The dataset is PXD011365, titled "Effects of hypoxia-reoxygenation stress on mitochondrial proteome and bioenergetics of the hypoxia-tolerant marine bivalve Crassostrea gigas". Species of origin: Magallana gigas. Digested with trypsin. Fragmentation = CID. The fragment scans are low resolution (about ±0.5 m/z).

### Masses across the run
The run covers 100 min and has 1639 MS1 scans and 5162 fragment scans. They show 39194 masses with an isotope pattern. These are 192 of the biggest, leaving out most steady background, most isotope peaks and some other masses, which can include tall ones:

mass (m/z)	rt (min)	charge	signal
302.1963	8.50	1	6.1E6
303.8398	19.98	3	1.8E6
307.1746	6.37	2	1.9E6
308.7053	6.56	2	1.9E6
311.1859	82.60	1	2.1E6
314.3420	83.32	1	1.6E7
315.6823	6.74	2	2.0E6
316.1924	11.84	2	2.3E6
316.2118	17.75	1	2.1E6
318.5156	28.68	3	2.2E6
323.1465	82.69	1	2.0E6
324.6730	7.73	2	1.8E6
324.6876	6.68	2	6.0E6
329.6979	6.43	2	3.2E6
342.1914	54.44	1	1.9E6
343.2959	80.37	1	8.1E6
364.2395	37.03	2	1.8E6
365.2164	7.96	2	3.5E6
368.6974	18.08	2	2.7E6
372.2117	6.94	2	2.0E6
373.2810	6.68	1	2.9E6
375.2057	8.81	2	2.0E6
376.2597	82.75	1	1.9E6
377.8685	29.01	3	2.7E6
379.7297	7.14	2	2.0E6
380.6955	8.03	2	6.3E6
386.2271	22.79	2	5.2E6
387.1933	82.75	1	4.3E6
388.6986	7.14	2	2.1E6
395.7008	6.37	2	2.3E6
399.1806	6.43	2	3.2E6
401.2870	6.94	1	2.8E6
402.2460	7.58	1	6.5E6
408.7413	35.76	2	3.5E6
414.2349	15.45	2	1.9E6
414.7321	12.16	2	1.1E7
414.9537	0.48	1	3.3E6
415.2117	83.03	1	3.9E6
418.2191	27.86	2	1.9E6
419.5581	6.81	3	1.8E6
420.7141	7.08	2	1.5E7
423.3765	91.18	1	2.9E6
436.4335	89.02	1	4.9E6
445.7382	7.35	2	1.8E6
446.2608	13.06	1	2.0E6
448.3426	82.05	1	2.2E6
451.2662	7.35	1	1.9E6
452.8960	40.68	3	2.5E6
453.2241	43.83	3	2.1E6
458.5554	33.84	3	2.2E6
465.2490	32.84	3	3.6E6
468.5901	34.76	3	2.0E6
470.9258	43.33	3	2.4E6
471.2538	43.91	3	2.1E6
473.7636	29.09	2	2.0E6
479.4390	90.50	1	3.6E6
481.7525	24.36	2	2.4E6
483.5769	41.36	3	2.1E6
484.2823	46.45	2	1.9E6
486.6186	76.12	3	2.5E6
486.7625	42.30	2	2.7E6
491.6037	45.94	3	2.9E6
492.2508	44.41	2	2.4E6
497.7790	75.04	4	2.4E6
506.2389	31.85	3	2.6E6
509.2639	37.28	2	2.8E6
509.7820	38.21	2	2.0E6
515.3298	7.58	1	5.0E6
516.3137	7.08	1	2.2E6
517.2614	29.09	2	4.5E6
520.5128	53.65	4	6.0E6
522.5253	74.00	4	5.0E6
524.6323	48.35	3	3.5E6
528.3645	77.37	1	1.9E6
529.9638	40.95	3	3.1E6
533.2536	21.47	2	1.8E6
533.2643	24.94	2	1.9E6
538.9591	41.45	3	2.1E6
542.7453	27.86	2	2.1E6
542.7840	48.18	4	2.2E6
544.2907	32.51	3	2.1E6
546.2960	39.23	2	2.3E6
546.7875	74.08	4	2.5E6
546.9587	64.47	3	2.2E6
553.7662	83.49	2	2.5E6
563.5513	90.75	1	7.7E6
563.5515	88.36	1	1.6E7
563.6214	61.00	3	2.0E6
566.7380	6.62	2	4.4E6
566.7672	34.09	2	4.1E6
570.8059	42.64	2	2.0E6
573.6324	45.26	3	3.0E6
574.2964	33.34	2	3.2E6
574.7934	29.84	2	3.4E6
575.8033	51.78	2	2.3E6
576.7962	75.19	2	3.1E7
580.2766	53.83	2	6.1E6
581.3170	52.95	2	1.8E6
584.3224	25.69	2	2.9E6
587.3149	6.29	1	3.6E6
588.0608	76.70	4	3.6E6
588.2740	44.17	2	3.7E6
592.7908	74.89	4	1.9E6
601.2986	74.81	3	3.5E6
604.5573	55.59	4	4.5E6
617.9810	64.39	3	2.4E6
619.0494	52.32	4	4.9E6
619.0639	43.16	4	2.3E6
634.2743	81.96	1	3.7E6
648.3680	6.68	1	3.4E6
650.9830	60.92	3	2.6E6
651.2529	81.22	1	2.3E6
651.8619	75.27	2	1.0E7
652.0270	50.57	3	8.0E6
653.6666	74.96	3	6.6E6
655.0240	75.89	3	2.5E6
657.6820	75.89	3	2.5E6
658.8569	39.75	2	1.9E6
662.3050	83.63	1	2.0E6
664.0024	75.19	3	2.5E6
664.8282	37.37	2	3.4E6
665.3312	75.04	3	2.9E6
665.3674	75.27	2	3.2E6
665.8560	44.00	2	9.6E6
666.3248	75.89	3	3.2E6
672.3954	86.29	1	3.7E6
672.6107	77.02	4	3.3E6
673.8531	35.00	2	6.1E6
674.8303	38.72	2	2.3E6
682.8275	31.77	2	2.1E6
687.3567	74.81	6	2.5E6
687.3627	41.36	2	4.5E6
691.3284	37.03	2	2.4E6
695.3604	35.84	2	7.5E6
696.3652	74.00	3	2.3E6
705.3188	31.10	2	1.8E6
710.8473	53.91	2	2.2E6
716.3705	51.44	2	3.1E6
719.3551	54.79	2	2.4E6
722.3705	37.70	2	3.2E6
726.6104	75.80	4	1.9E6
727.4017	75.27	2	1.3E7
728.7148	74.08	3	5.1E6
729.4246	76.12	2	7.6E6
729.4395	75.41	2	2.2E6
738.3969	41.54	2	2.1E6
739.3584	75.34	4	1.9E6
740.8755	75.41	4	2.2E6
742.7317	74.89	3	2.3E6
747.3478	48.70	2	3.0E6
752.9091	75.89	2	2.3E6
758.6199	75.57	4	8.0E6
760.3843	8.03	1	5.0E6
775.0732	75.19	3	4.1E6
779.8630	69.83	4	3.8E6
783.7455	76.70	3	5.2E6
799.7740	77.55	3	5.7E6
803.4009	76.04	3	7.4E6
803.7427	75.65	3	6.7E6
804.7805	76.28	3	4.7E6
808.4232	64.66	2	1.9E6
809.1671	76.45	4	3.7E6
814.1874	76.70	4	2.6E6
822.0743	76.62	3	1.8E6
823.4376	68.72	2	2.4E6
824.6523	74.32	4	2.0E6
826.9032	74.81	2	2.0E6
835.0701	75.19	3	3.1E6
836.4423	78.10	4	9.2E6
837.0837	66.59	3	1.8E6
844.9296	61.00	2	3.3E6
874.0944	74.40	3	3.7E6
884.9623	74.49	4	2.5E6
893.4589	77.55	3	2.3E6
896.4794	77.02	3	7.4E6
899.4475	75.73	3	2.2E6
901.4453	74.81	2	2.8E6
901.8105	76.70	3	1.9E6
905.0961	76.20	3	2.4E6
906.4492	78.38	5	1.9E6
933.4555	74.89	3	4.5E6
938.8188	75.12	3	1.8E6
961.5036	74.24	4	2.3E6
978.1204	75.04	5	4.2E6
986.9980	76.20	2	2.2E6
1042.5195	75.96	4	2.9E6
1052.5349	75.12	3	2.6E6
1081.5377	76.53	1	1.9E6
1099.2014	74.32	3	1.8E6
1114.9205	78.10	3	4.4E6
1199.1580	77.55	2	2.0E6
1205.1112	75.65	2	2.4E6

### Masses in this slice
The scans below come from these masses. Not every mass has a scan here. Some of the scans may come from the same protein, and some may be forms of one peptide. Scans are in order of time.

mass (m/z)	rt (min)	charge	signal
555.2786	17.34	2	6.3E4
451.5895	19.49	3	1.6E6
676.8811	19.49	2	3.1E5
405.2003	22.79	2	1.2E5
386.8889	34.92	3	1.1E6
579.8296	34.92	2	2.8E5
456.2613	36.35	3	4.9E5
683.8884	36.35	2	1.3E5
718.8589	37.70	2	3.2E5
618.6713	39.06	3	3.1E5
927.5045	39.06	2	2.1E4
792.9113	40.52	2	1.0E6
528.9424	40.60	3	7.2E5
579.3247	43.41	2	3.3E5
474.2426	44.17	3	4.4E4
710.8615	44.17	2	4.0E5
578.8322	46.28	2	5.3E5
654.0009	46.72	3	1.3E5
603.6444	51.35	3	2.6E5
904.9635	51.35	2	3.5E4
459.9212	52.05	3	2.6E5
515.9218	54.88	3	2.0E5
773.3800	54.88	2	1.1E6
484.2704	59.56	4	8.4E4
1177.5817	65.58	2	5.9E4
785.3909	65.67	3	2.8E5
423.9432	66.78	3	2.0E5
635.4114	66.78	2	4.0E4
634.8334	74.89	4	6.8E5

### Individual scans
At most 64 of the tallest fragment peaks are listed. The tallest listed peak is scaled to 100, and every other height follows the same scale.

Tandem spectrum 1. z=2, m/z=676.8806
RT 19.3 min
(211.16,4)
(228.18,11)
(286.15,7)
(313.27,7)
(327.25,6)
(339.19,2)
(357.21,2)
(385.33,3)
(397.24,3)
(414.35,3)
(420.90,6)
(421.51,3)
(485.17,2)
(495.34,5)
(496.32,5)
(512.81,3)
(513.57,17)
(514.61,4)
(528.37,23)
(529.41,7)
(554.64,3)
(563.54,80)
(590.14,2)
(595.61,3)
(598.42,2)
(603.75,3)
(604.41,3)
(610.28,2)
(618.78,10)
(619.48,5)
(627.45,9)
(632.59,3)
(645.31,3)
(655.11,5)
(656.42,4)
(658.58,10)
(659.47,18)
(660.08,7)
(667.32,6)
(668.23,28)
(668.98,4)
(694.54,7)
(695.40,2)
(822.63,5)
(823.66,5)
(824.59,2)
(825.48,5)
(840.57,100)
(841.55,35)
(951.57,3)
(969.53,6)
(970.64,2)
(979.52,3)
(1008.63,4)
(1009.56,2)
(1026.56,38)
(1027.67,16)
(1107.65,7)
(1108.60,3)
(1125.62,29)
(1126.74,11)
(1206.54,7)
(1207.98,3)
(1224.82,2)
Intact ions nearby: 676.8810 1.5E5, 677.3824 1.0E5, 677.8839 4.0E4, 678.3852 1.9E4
Peptide call: VQVGEPSKPANVK, confident
From: Filamin-C (CGI_10003521, K1PW06, Magallana gigas)
Assignments:
- 211.16: b2-NH3
- 228.18: b2
- 327.25: b3
- 414.35: y4-NH3
- 420.90: y8²⁺
- 495.34: b5-H2O
- 528.37: y5
- 529.41: y5 M+1
- 563.54: y11²⁺
- 610.28: b6
- 627.45: y12²⁺
- 656.42: y6
- 668.23: prec-H2O²⁺
- 822.63: y8-H2O
- 825.48: b8
- 840.57: y8
- 841.55: y8 M+1
- 951.57: y9-H2O
- 969.53: y9
- 970.64: y9 M+1
- 1008.63: y10-H2O
- 1026.56: y10
- 1027.67: y10 M+1
- 1125.62: y11
- 1126.74: y11 M+1

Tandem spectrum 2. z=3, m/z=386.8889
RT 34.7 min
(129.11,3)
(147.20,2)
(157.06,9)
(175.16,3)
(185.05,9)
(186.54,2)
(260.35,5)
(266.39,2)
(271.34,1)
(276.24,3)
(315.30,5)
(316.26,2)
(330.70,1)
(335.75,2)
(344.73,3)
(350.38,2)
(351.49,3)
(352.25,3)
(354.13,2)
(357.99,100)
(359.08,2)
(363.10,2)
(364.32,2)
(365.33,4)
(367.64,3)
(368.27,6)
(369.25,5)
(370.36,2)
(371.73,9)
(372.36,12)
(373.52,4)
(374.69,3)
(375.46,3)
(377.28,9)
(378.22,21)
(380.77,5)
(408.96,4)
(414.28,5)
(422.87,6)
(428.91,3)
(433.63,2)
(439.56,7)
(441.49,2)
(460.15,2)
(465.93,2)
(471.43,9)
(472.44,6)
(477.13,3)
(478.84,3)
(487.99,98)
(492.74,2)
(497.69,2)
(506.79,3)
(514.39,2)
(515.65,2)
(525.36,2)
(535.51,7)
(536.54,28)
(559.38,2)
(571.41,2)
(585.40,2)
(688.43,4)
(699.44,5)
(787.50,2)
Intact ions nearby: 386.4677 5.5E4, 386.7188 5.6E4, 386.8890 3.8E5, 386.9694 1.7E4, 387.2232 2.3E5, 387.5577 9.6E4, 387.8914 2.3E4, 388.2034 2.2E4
Peptide call: SPFKVEVGPAK, confident
From: Filamin-C (CGI_10003521, K1PW06, Magallana gigas)
Assignments:
- 129.11: y1-H2O
- 147.20: y1
- 157.06: a2
- 185.05: b2
- 315.30: y3
- 344.73: b6²⁺
- 357.99: y10³⁺
- 372.36: y4
- 373.52: y4 M+1
- 422.87: b8²⁺
- 471.43: y5 or b9²⁺
- 487.99: y9²⁺
- 506.79: b10²⁺
- 536.54: y10²⁺
- 559.38: b5
- 688.43: b6
- 699.44: y7

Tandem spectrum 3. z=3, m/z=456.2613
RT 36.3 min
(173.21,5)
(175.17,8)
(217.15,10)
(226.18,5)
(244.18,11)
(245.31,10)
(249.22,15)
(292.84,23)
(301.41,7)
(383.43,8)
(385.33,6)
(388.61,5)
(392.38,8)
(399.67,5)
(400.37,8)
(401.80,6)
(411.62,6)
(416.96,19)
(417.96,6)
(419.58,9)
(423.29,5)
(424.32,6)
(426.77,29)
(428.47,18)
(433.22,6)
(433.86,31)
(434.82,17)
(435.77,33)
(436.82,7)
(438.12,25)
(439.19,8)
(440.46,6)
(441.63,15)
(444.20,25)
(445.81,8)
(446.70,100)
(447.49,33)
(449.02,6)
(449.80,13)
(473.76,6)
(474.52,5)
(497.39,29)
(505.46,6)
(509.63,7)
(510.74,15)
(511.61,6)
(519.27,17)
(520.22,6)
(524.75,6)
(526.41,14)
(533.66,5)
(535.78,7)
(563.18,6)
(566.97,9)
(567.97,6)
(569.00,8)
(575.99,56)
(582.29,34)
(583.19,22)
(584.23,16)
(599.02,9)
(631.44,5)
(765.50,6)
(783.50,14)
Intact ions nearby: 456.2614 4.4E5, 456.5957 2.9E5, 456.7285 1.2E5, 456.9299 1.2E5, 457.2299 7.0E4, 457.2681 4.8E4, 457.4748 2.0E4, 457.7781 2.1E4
Peptide call: DTIRPSISPVPGK, confident
From: Filamin-C (CGI_10003521, K1PW06, Magallana gigas)
Assignments:
- 217.15: b2
- 249.22: y5²⁺
- 292.84: y6²⁺
- 392.38: b7²⁺
- 400.37: y4
- 426.77: b8-H2O²⁺
- 435.77: b8²⁺
- 441.63: y9²⁺
- 497.39: y5
- 519.27: y10²⁺
- 566.97: y11-H2O²⁺
- 575.99: y11²⁺
- 582.29: b11²⁺
- 783.50: b7

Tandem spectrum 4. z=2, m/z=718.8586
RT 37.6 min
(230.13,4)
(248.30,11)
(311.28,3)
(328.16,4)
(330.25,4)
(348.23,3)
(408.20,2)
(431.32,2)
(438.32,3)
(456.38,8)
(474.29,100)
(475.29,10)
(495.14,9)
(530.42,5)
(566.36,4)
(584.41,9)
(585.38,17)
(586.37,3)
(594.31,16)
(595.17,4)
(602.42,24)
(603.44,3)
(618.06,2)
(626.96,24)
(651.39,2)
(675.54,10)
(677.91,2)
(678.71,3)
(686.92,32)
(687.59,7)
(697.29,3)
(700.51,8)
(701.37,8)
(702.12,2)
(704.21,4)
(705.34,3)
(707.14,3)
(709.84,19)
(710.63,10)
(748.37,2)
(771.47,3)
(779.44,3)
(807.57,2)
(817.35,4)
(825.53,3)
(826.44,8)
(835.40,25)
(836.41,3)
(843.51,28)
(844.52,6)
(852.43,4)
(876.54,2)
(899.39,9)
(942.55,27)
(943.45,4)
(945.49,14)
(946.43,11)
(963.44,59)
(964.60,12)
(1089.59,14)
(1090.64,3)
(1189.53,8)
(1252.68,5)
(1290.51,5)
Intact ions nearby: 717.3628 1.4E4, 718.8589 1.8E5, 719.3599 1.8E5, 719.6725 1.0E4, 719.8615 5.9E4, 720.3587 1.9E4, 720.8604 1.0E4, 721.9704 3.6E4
Peptide call: SPYM(ox)VQIQPETK, confident
From: Filamin-C (CGI_10003521, K1PW06, Magallana gigas)
Assignments:
- 230.13: y2-H2O
- 248.30: y2
- 330.25: b3-H2O
- 348.23: b3
- 456.38: y4-H2O
- 474.29: y4
- 475.29: y4 M+1
- 495.14: b4
- 566.36: a5
- 584.41: y5-H2O
- 585.38: y5-NH3
- 586.37: y5-NH3 M+1
- 594.31: b5
- 595.17: b5 M+1
- 602.42: y5
- 603.44: y5 M+1
- 626.96: y10²⁺
- 675.54: y11²⁺
- 709.84: prec-H2O²⁺
- 817.35: b7-H2O
- 825.53: y7-H2O
- 826.44: y7-NH3
- 835.40: b7
- 836.41: b7 M+1
- 843.51: y7
- 844.52: y7 M+1
- 942.55: y8
- 943.45: y8 M+1
- 945.49: b8-H2O
- 963.44: b8
- 964.60: b8 M+1
- 1089.59: y9
- 1090.64: y9 M+1
- 1189.53: b10
- 1252.68: y10
- 1290.51: b11

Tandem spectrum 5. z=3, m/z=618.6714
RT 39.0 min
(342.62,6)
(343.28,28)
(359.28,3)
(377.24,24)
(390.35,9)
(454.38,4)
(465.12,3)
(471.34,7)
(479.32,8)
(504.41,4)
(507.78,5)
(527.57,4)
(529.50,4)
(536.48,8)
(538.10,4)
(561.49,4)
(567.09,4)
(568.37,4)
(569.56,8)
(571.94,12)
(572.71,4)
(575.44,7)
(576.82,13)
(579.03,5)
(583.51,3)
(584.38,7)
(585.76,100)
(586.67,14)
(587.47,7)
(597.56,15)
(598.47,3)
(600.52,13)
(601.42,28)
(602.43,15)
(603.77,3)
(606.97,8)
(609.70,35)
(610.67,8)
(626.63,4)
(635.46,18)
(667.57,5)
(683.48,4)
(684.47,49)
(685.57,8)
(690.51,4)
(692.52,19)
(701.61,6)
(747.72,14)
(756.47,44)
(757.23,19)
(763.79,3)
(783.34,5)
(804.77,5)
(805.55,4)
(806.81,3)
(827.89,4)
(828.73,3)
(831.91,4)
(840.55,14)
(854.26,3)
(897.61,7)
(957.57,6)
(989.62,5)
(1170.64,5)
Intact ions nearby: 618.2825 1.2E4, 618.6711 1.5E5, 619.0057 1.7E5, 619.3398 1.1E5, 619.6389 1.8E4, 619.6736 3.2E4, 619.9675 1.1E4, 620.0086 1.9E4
Peptide call: IRAYGPGLEGGVVNQPAR, confident
From: Filamin-C (CGI_10003521, K1PW06, Magallana gigas)
Assignments:
- 343.28: y3
- 471.34: y4
- 479.32: b9²⁺
- 504.41: b4
- 536.48: b11²⁺
- 568.37: y5-NH3
- 576.82: b12-H2O²⁺
- 585.76: b12²⁺
- 635.46: b13²⁺
- 684.47: y6
- 685.57: y6 M+1
- 692.52: b14²⁺
- 747.72: b15-H2O²⁺
- 756.47: b15²⁺
- 840.55: y8
- 897.61: y9
- 957.57: b9
- 1170.64: b12

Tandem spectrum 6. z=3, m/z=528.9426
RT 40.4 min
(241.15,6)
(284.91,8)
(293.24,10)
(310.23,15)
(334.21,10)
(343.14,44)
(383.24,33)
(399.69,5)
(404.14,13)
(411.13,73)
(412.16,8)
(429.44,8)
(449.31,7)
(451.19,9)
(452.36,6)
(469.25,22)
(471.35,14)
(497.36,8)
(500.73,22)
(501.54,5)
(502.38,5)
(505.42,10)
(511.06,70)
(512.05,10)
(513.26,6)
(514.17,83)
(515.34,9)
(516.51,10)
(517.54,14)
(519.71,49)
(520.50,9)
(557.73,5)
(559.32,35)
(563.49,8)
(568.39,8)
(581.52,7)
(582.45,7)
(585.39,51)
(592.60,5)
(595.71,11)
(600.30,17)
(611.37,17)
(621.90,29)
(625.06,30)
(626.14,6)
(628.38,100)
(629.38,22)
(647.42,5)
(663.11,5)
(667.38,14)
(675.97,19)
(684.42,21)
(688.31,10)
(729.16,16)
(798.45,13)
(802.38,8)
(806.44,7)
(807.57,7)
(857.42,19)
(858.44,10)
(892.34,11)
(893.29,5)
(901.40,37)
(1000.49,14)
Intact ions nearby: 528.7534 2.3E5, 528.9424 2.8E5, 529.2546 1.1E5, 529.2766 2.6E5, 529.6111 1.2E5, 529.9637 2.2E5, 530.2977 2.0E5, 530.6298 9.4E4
Relative to scan 5, this peptide measures about 269.19 Da lighter. Shared peaks include that scan's y3, y4 and y6. Shifted by that mass, divided by the ion's charge: that scan's b9 to 688.31 (b7 here), b12 to 901.40 (b10 here), b12²⁺ to 451.19 (b10²⁺ here), b13²⁺ to 500.73 (b11²⁺ here), b14²⁺ to 557.73 (b12²⁺ here).
Peptide call: AYGPGLEGGVVNQPAR, confident
From: Filamin-C (CGI_10003521, K1PW06, Magallana gigas)
Assignments:
- 293.24: y5²⁺
- 343.14: y3
- 449.31: y9²⁺
- 451.19: b10²⁺
- 471.35: y4
- 500.73: b11²⁺
- 514.17: y10²⁺
- 557.73: b12²⁺
- 559.32: b6
- 568.39: y5-NH3
- 585.39: y5
- 621.90: b13²⁺
- 647.42: y13²⁺
- 675.97: y14²⁺
- 684.42: y6
- 688.31: b7
- 802.38: b9
- 901.40: b10
- 1000.49: b11

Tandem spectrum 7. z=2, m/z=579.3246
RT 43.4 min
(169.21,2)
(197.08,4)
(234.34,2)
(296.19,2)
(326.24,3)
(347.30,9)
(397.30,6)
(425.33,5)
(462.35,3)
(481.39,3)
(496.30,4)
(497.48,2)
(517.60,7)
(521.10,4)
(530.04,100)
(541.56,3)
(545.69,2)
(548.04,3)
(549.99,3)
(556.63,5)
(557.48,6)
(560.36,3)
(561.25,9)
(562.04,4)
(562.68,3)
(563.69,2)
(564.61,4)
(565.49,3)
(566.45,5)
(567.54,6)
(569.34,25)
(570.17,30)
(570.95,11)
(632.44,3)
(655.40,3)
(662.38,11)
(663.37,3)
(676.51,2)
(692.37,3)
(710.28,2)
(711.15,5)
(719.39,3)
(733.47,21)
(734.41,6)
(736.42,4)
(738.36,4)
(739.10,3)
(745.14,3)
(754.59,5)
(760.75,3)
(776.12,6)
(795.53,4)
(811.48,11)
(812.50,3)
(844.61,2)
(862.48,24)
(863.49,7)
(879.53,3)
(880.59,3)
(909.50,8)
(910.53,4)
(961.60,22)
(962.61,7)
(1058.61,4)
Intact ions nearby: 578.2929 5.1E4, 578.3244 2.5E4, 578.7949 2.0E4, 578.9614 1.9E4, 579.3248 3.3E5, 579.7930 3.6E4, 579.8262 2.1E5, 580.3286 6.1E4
Peptide call: VPVEASIDLSK, confident
From: Filamin-C (CGI_10003521, K1PW06, Magallana gigas)
Assignments:
- 169.21: a2
- 234.34: y2
- 296.19: b3
- 347.30: y3
- 397.30: a4
- 425.33: b4
- 462.35: y4
- 496.30: b5
- 530.04: y10²⁺
- 557.48: y5-H2O
- 570.17: prec-H2O²⁺
- 662.38: y6
- 663.37: y6 M+1
- 733.47: y7
- 734.41: y7 M+1
- 811.48: b8
- 812.50: b8 M+1
- 862.48: y8
- 863.49: y8 M+1
- 961.60: y9
- 962.61: y9 M+1
- 1058.61: y10

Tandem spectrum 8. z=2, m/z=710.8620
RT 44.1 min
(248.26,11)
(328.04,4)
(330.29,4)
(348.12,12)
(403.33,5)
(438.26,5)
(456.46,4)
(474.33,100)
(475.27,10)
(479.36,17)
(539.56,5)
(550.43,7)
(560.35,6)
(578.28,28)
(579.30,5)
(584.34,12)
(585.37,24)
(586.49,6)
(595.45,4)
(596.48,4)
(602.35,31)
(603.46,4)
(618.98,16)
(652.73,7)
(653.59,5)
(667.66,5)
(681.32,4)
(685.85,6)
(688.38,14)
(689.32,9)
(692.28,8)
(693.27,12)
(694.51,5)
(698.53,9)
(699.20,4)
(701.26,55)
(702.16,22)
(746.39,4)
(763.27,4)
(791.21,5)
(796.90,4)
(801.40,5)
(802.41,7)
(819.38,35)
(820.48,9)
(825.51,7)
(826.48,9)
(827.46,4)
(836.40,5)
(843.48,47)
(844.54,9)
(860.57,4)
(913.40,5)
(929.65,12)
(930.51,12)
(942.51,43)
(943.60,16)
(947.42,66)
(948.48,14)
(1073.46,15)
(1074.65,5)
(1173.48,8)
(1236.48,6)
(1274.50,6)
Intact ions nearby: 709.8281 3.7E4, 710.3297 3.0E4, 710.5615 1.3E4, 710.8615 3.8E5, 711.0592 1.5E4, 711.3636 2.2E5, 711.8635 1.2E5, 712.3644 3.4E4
Relative to scan 4, the neutral mass is about 15.99 Da lighter. Shared peaks include scan 4's b3, y2, y4, y5, y7 and y8. Shifted by that mass: scan 4's b4 to 479.36, b5 to 578.28, b7 to 819.38, b8 to 947.42, b10 to 1173.48.
Peptide call: SPYMVQIQPETK, confident
From: Filamin-C (CGI_10003521, K1PW06, Magallana gigas)
Assignments:
- 248.26: y2
- 330.29: b3-H2O
- 348.12: b3
- 474.33: y4
- 475.27: y4 M+1
- 479.36: b4
- 550.43: a5
- 560.35: b5-H2O
- 578.28: b5
- 579.30: b5 M+1
- 584.34: y5-H2O
- 585.37: y5-NH3
- 586.49: y5-NH3 M+1
- 602.35: y5
- 603.46: y5 M+1
- 618.98: y10²⁺
- 688.38: b6-H2O
- 698.53: y6-NH3
- 801.40: b7-H2O
- 802.41: b7-NH3
- 819.38: b7
- 820.48: b7 M+1
- 825.51: y7-H2O
- 826.48: y7-NH3
- 827.46: y7-NH3 M+1
- 843.48: y7
- 844.54: y7 M+1
- 929.65: b8-H2O
- 930.51: b8-NH3
- 942.51: y8
- 943.60: y8 M+1
- 947.42: b8
- 948.48: b8 M+1
- 1073.46: y9
- 1074.65: y9 M+1
- 1173.48: b10
- 1274.50: b11

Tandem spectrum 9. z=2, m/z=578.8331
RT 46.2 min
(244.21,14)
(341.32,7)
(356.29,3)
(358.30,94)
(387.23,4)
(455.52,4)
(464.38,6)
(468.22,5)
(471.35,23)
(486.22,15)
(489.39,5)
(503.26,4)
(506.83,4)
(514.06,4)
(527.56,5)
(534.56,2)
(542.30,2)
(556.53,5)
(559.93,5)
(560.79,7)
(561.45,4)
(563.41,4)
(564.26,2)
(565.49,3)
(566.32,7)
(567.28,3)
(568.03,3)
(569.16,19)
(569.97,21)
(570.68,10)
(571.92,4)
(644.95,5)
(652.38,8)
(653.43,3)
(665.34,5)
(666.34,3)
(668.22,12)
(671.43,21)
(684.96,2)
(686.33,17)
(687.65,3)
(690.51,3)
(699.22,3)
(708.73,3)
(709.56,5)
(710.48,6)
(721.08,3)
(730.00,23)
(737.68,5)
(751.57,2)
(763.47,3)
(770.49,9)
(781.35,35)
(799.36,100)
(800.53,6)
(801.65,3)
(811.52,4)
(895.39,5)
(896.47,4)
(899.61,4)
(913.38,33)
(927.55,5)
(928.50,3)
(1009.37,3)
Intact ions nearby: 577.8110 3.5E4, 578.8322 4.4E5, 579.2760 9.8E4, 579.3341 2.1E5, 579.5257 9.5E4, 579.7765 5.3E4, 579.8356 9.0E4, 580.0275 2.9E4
Peptide call: GSLEVTVLNPK, confident
From: Filamin-C (CGI_10003521, K1PW06, Magallana gigas)
Assignments:
- 244.21: y2
- 358.30: y3
- 387.23: b4
- 468.22: b5-H2O
- 471.35: y4
- 486.22: b5
- 569.16: b6-H2O
- 569.97: prec-H2O²⁺
- 668.22: b7-H2O
- 671.43: y6
- 686.33: b7
- 770.49: y7
- 781.35: b8-H2O
- 799.36: b8
- 800.53: b8 M+1
- 899.61: y8
- 913.38: b9

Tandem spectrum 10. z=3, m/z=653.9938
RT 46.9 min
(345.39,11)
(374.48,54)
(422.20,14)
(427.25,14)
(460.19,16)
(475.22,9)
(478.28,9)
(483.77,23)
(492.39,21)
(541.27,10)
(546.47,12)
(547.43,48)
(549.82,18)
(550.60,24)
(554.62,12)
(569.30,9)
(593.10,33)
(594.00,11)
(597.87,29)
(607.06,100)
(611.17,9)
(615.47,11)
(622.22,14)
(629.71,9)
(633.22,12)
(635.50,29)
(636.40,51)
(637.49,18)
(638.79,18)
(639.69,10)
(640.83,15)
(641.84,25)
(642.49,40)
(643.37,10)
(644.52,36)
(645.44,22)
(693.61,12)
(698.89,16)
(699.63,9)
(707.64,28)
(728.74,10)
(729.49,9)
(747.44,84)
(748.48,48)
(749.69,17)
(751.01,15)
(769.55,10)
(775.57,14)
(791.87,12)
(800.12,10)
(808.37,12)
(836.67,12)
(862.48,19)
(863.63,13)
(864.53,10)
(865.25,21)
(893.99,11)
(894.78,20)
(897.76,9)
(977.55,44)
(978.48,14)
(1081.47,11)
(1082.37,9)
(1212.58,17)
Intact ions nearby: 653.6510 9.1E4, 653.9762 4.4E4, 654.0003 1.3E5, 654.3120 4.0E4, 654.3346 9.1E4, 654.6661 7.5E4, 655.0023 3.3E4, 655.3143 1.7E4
Peptide call: TANKNINNLDSDLSDGLR, confident
From: Filamin-C (CGI_10003521, K1PW06, Magallana gigas)
Assignments:
- 345.39: y3
- 460.19: y4
- 492.39: b9²⁺
- 547.43: y5
- 549.82: b10²⁺
- 593.10: b11²⁺
- 642.49: b6
- 643.37: b6 M+1
- 707.64: b13²⁺ or y13-H2O²⁺
- 751.01: b14²⁺
- 775.57: y7
- 862.48: y8
- 863.63: y8 M+1
- 894.78: y16²⁺
- 977.55: y9
- 978.48: y9 M+1

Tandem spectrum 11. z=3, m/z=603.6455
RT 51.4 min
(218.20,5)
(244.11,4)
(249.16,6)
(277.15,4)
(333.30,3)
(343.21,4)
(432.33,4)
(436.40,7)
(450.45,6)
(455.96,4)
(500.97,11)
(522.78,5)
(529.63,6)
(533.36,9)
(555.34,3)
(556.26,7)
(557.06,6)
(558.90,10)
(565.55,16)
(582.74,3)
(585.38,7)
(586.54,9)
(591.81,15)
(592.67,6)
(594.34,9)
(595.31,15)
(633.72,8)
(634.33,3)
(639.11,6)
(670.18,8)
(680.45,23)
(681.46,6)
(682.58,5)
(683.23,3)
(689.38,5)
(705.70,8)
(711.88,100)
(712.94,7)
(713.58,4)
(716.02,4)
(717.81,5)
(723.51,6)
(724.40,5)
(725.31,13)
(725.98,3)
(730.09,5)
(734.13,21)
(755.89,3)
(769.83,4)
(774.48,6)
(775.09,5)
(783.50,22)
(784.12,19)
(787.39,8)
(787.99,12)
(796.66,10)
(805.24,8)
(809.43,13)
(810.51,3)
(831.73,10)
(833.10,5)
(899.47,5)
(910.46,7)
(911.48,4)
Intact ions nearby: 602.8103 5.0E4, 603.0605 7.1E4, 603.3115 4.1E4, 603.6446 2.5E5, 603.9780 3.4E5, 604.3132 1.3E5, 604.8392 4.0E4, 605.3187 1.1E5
Peptide call: SGVVQNKWTEFTVDAK, confident
From: Filamin-C (CGI_10003521, K1PW06, Magallana gigas)
Assignments:
- 218.20: y2
- 244.11: b3
- 333.30: y3
- 343.21: b4
- 432.33: y4
- 450.45: b8²⁺
- 455.96: y8²⁺
- 500.97: b9²⁺
- 533.36: y5
- 565.55: b10²⁺
- 585.38: b6
- 670.18: y11²⁺
- 680.45: y6
- 681.46: y6 M+1
- 689.38: b12²⁺
- 713.58: b7
- 734.13: y12²⁺
- 783.50: y13²⁺
- 787.39: b14-H2O²⁺
- 796.66: b14²⁺
- 809.43: y7
- 810.51: y7 M+1
- 833.10: y14²⁺
- 899.47: b8
- 910.46: y8
- 911.48: y8 M+1

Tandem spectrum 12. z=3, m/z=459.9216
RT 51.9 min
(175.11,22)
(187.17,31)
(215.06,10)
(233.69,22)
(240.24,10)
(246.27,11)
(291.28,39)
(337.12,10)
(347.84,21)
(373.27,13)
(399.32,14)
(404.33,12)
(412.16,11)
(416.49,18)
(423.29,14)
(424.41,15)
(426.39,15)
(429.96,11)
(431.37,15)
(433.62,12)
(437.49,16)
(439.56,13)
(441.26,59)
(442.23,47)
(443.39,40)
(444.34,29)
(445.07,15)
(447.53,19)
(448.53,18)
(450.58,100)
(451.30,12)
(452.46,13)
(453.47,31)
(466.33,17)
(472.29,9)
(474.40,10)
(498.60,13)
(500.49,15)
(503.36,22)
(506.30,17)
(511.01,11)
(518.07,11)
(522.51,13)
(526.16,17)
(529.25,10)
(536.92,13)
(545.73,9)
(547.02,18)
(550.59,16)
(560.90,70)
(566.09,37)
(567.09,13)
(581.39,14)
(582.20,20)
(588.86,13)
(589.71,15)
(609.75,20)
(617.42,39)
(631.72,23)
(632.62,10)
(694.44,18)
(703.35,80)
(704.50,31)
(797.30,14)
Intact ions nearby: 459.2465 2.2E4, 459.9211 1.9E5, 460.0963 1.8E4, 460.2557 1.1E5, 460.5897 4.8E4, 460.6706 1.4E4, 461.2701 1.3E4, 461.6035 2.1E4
Peptide call: GSIDVVILDPHGR, confident
From: Filamin-C (CGI_10003521, K1PW06, Magallana gigas)
Assignments:
- 175.11: y1
- 291.28: y5²⁺
- 347.84: y6²⁺
- 373.27: b4
- 399.32: b8²⁺
- 404.33: y7²⁺
- 441.26: y12³⁺
- 466.33: y4
- 472.29: b5
- 503.36: y9²⁺
- 560.90: y10²⁺
- 581.39: y5
- 617.42: y11²⁺
- 694.44: y6

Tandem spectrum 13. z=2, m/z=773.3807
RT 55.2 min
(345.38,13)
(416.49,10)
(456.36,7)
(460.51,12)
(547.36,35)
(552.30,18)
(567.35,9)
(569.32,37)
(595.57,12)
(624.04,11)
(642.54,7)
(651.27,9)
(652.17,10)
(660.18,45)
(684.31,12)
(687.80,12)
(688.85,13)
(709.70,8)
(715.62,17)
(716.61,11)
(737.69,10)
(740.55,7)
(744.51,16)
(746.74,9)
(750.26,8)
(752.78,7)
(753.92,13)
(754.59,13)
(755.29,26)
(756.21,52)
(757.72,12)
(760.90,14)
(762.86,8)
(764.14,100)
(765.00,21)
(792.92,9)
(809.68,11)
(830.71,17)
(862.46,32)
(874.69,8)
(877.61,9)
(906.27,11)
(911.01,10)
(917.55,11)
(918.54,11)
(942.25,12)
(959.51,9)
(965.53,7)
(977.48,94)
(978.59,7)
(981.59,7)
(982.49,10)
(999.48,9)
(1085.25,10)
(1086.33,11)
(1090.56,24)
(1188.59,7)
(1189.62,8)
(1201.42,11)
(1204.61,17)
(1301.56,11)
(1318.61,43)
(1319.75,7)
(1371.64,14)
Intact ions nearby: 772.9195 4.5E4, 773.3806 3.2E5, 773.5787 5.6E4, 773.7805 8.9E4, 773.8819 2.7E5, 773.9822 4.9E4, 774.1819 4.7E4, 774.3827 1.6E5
Against scan 10, this peptide measures about 414.21 Da lighter. Recurring here: scan 10's y3, y5, y8 and y9.
Peptide call: NINNLDSDLSDGLR, confident
From: Filamin-C (CGI_10003521, K1PW06, Magallana gigas)
Assignments:
- 345.38: y3
- 456.36: b4
- 547.36: y5
- 552.30: b5-NH3
- 569.32: b5
- 660.18: y12²⁺
- 684.31: b6
- 764.14: prec-H2O²⁺
- 862.46: y8
- 959.51: y9-H2O
- 977.48: y9
- 978.59: y9 M+1
- 981.59: b9-H2O
- 982.49: b9-NH3
- 999.48: b9
- 1090.56: y10
- 1201.42: b11
- 1204.61: y11
- 1318.61: y12
- 1319.75: y12 M+1
- 1371.64: b13

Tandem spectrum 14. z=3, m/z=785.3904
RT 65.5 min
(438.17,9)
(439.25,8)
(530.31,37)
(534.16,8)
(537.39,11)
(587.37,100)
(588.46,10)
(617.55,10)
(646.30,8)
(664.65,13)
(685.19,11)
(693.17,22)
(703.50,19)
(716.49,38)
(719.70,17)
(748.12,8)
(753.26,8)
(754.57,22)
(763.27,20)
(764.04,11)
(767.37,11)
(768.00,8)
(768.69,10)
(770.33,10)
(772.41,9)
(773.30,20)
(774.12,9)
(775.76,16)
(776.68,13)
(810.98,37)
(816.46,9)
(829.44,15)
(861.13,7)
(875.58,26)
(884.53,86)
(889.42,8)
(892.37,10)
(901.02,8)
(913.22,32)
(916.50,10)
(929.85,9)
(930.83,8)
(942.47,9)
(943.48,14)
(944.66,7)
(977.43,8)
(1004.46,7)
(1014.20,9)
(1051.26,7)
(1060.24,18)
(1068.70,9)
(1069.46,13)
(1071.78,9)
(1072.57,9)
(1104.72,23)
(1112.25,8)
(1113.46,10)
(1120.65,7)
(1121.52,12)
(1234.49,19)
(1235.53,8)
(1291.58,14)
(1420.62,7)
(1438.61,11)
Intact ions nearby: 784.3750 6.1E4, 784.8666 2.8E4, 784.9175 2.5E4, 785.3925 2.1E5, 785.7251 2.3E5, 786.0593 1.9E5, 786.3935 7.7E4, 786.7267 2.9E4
Peptide call: FTVETQGETGALGFSIEGPSQAK, confident
From: Filamin-C (CGI_10003521, K1PW06, Magallana gigas)
Assignments:
- 530.31: y5
- 587.37: y6
- 588.46: y6 M+1
- 617.55: y12²⁺
- 646.30: b13²⁺
- 716.49: y7
- 754.57: b15-H2O²⁺
- 763.27: b7 or b15²⁺
- 810.98: b16-H2O²⁺
- 829.44: y8
- 875.58: b17-H2O²⁺
- 884.53: b17²⁺
- 889.42: y18²⁺
- 892.37: b8
- 913.22: b18²⁺
- 916.50: y9
- 1004.46: y20²⁺
- 1060.24: b21-H2O²⁺
- 1104.72: b22²⁺
- 1120.65: y11
- 1121.52: b11
- 1234.49: b12
- 1235.53: b12 M+1
- 1291.58: b13
- 1420.62: b14-H2O
- 1438.61: b14

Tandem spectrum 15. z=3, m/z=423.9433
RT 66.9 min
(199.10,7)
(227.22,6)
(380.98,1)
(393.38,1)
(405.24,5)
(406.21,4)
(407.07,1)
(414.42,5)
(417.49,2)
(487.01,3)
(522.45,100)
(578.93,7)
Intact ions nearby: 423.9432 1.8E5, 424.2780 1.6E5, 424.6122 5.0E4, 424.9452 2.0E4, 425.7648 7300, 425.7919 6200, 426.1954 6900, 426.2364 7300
Peptide call: LIALVEVLSGKK, fairly confident
From: Filamin-C (CGI_10003521, K1PW06, Magallana gigas)
Assignments:
- 199.10: a2
- 227.22: b2
- 487.01: y9²⁺
- 522.45: y10²⁺
- 578.93: y11²⁺

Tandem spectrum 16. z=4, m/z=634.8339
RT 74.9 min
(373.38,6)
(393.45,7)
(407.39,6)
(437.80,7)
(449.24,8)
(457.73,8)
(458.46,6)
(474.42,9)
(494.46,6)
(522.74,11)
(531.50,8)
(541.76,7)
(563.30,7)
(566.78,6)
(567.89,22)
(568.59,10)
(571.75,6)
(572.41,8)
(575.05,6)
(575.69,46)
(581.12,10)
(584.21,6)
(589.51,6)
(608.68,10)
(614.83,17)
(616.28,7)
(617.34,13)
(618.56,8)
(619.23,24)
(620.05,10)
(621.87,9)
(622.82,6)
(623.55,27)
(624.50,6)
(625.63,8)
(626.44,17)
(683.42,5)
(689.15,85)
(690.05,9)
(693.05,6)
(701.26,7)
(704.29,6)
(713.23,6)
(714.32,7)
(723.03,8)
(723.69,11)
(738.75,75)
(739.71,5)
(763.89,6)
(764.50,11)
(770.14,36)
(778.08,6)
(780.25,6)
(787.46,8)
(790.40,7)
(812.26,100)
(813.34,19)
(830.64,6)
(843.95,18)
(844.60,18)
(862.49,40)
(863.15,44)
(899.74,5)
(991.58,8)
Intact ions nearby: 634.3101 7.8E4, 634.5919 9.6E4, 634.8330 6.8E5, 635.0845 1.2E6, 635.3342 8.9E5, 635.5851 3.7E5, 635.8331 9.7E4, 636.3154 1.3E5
Peptide call: TQKLENVTM(ox)VLEFLERDEGIR, confident
From: Filamin-C (CGI_10003521, K1PW06, Magallana gigas)
Assignments:
- 474.42: y4
- 531.50: b9²⁺
- 567.89: y9²⁺
- 575.69: y14³⁺
- 581.12: b10²⁺
- 608.68: y15³⁺
- 623.55: y10-H2O²⁺
- 689.15: y11²⁺
- 714.32: b6
- 738.75: y12²⁺
- 770.14: y19³⁺
- 812.26: y13²⁺
- 862.49: y14²⁺

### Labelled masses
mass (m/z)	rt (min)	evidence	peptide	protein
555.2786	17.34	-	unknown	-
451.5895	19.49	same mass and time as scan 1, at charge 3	VQVGEPSKPANVK	Filamin-C (K1PW06)
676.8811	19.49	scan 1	VQVGEPSKPANVK	Filamin-C (K1PW06)
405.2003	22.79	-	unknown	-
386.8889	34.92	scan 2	SPFKVEVGPAK	Filamin-C (K1PW06)
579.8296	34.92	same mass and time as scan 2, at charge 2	SPFKVEVGPAK	Filamin-C (K1PW06)
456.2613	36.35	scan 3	DTIRPSISPVPGK	Filamin-C (K1PW06)
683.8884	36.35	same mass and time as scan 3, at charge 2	DTIRPSISPVPGK	Filamin-C (K1PW06)
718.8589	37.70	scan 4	SPYM(ox)VQIQPETK	Filamin-C (K1PW06)
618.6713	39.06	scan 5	IRAYGPGLEGGVVNQPAR	Filamin-C (K1PW06)
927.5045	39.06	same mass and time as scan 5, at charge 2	IRAYGPGLEGGVVNQPAR	Filamin-C (K1PW06)
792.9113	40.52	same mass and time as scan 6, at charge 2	AYGPGLEGGVVNQPAR	Filamin-C (K1PW06)
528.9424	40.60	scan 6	AYGPGLEGGVVNQPAR	Filamin-C (K1PW06)
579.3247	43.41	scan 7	VPVEASIDLSK	Filamin-C (K1PW06)
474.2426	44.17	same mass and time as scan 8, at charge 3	SPYMVQIQPETK	Filamin-C (K1PW06)
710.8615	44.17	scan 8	SPYMVQIQPETK	Filamin-C (K1PW06)
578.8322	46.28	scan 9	GSLEVTVLNPK	Filamin-C (K1PW06)
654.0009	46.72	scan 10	TANKNINNLDSDLSDGLR	Filamin-C (K1PW06)
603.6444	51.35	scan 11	SGVVQNKWTEFTVDAK	Filamin-C (K1PW06)
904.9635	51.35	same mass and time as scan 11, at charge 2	SGVVQNKWTEFTVDAK	Filamin-C (K1PW06)
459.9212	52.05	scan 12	GSIDVVILDPHGR	Filamin-C (K1PW06)
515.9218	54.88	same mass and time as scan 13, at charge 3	NINNLDSDLSDGLR	Filamin-C (K1PW06)
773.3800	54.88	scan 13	NINNLDSDLSDGLR	Filamin-C (K1PW06)
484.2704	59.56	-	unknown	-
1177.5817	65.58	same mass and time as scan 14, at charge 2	FTVETQGETGALGFSIEGPSQAK	Filamin-C (K1PW06)
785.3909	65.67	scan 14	FTVETQGETGALGFSIEGPSQAK	Filamin-C (K1PW06)
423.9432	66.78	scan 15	LIALVEVLSGKK	Filamin-C (K1PW06)
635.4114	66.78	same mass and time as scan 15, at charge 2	LIALVEVLSGKK	Filamin-C (K1PW06)
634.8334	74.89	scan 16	TQKLENVTM(ox)VLEFLERDEGIR	Filamin-C (K1PW06)

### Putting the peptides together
- Scans 1, 2, 3, 4, 5, 6, 7, 8, 9, 10, 11, 12, 13, 14, 15 and 16: 15 peptides of Filamin-C (CGI_10003521, K1PW06, Magallana gigas). These scans cover residues 48-77, 89-109, 365-375, 477-489, 491-503, 632-642, 646-686, 723-734, 751-766, 836-848 and 932-942 of its 3016 residues.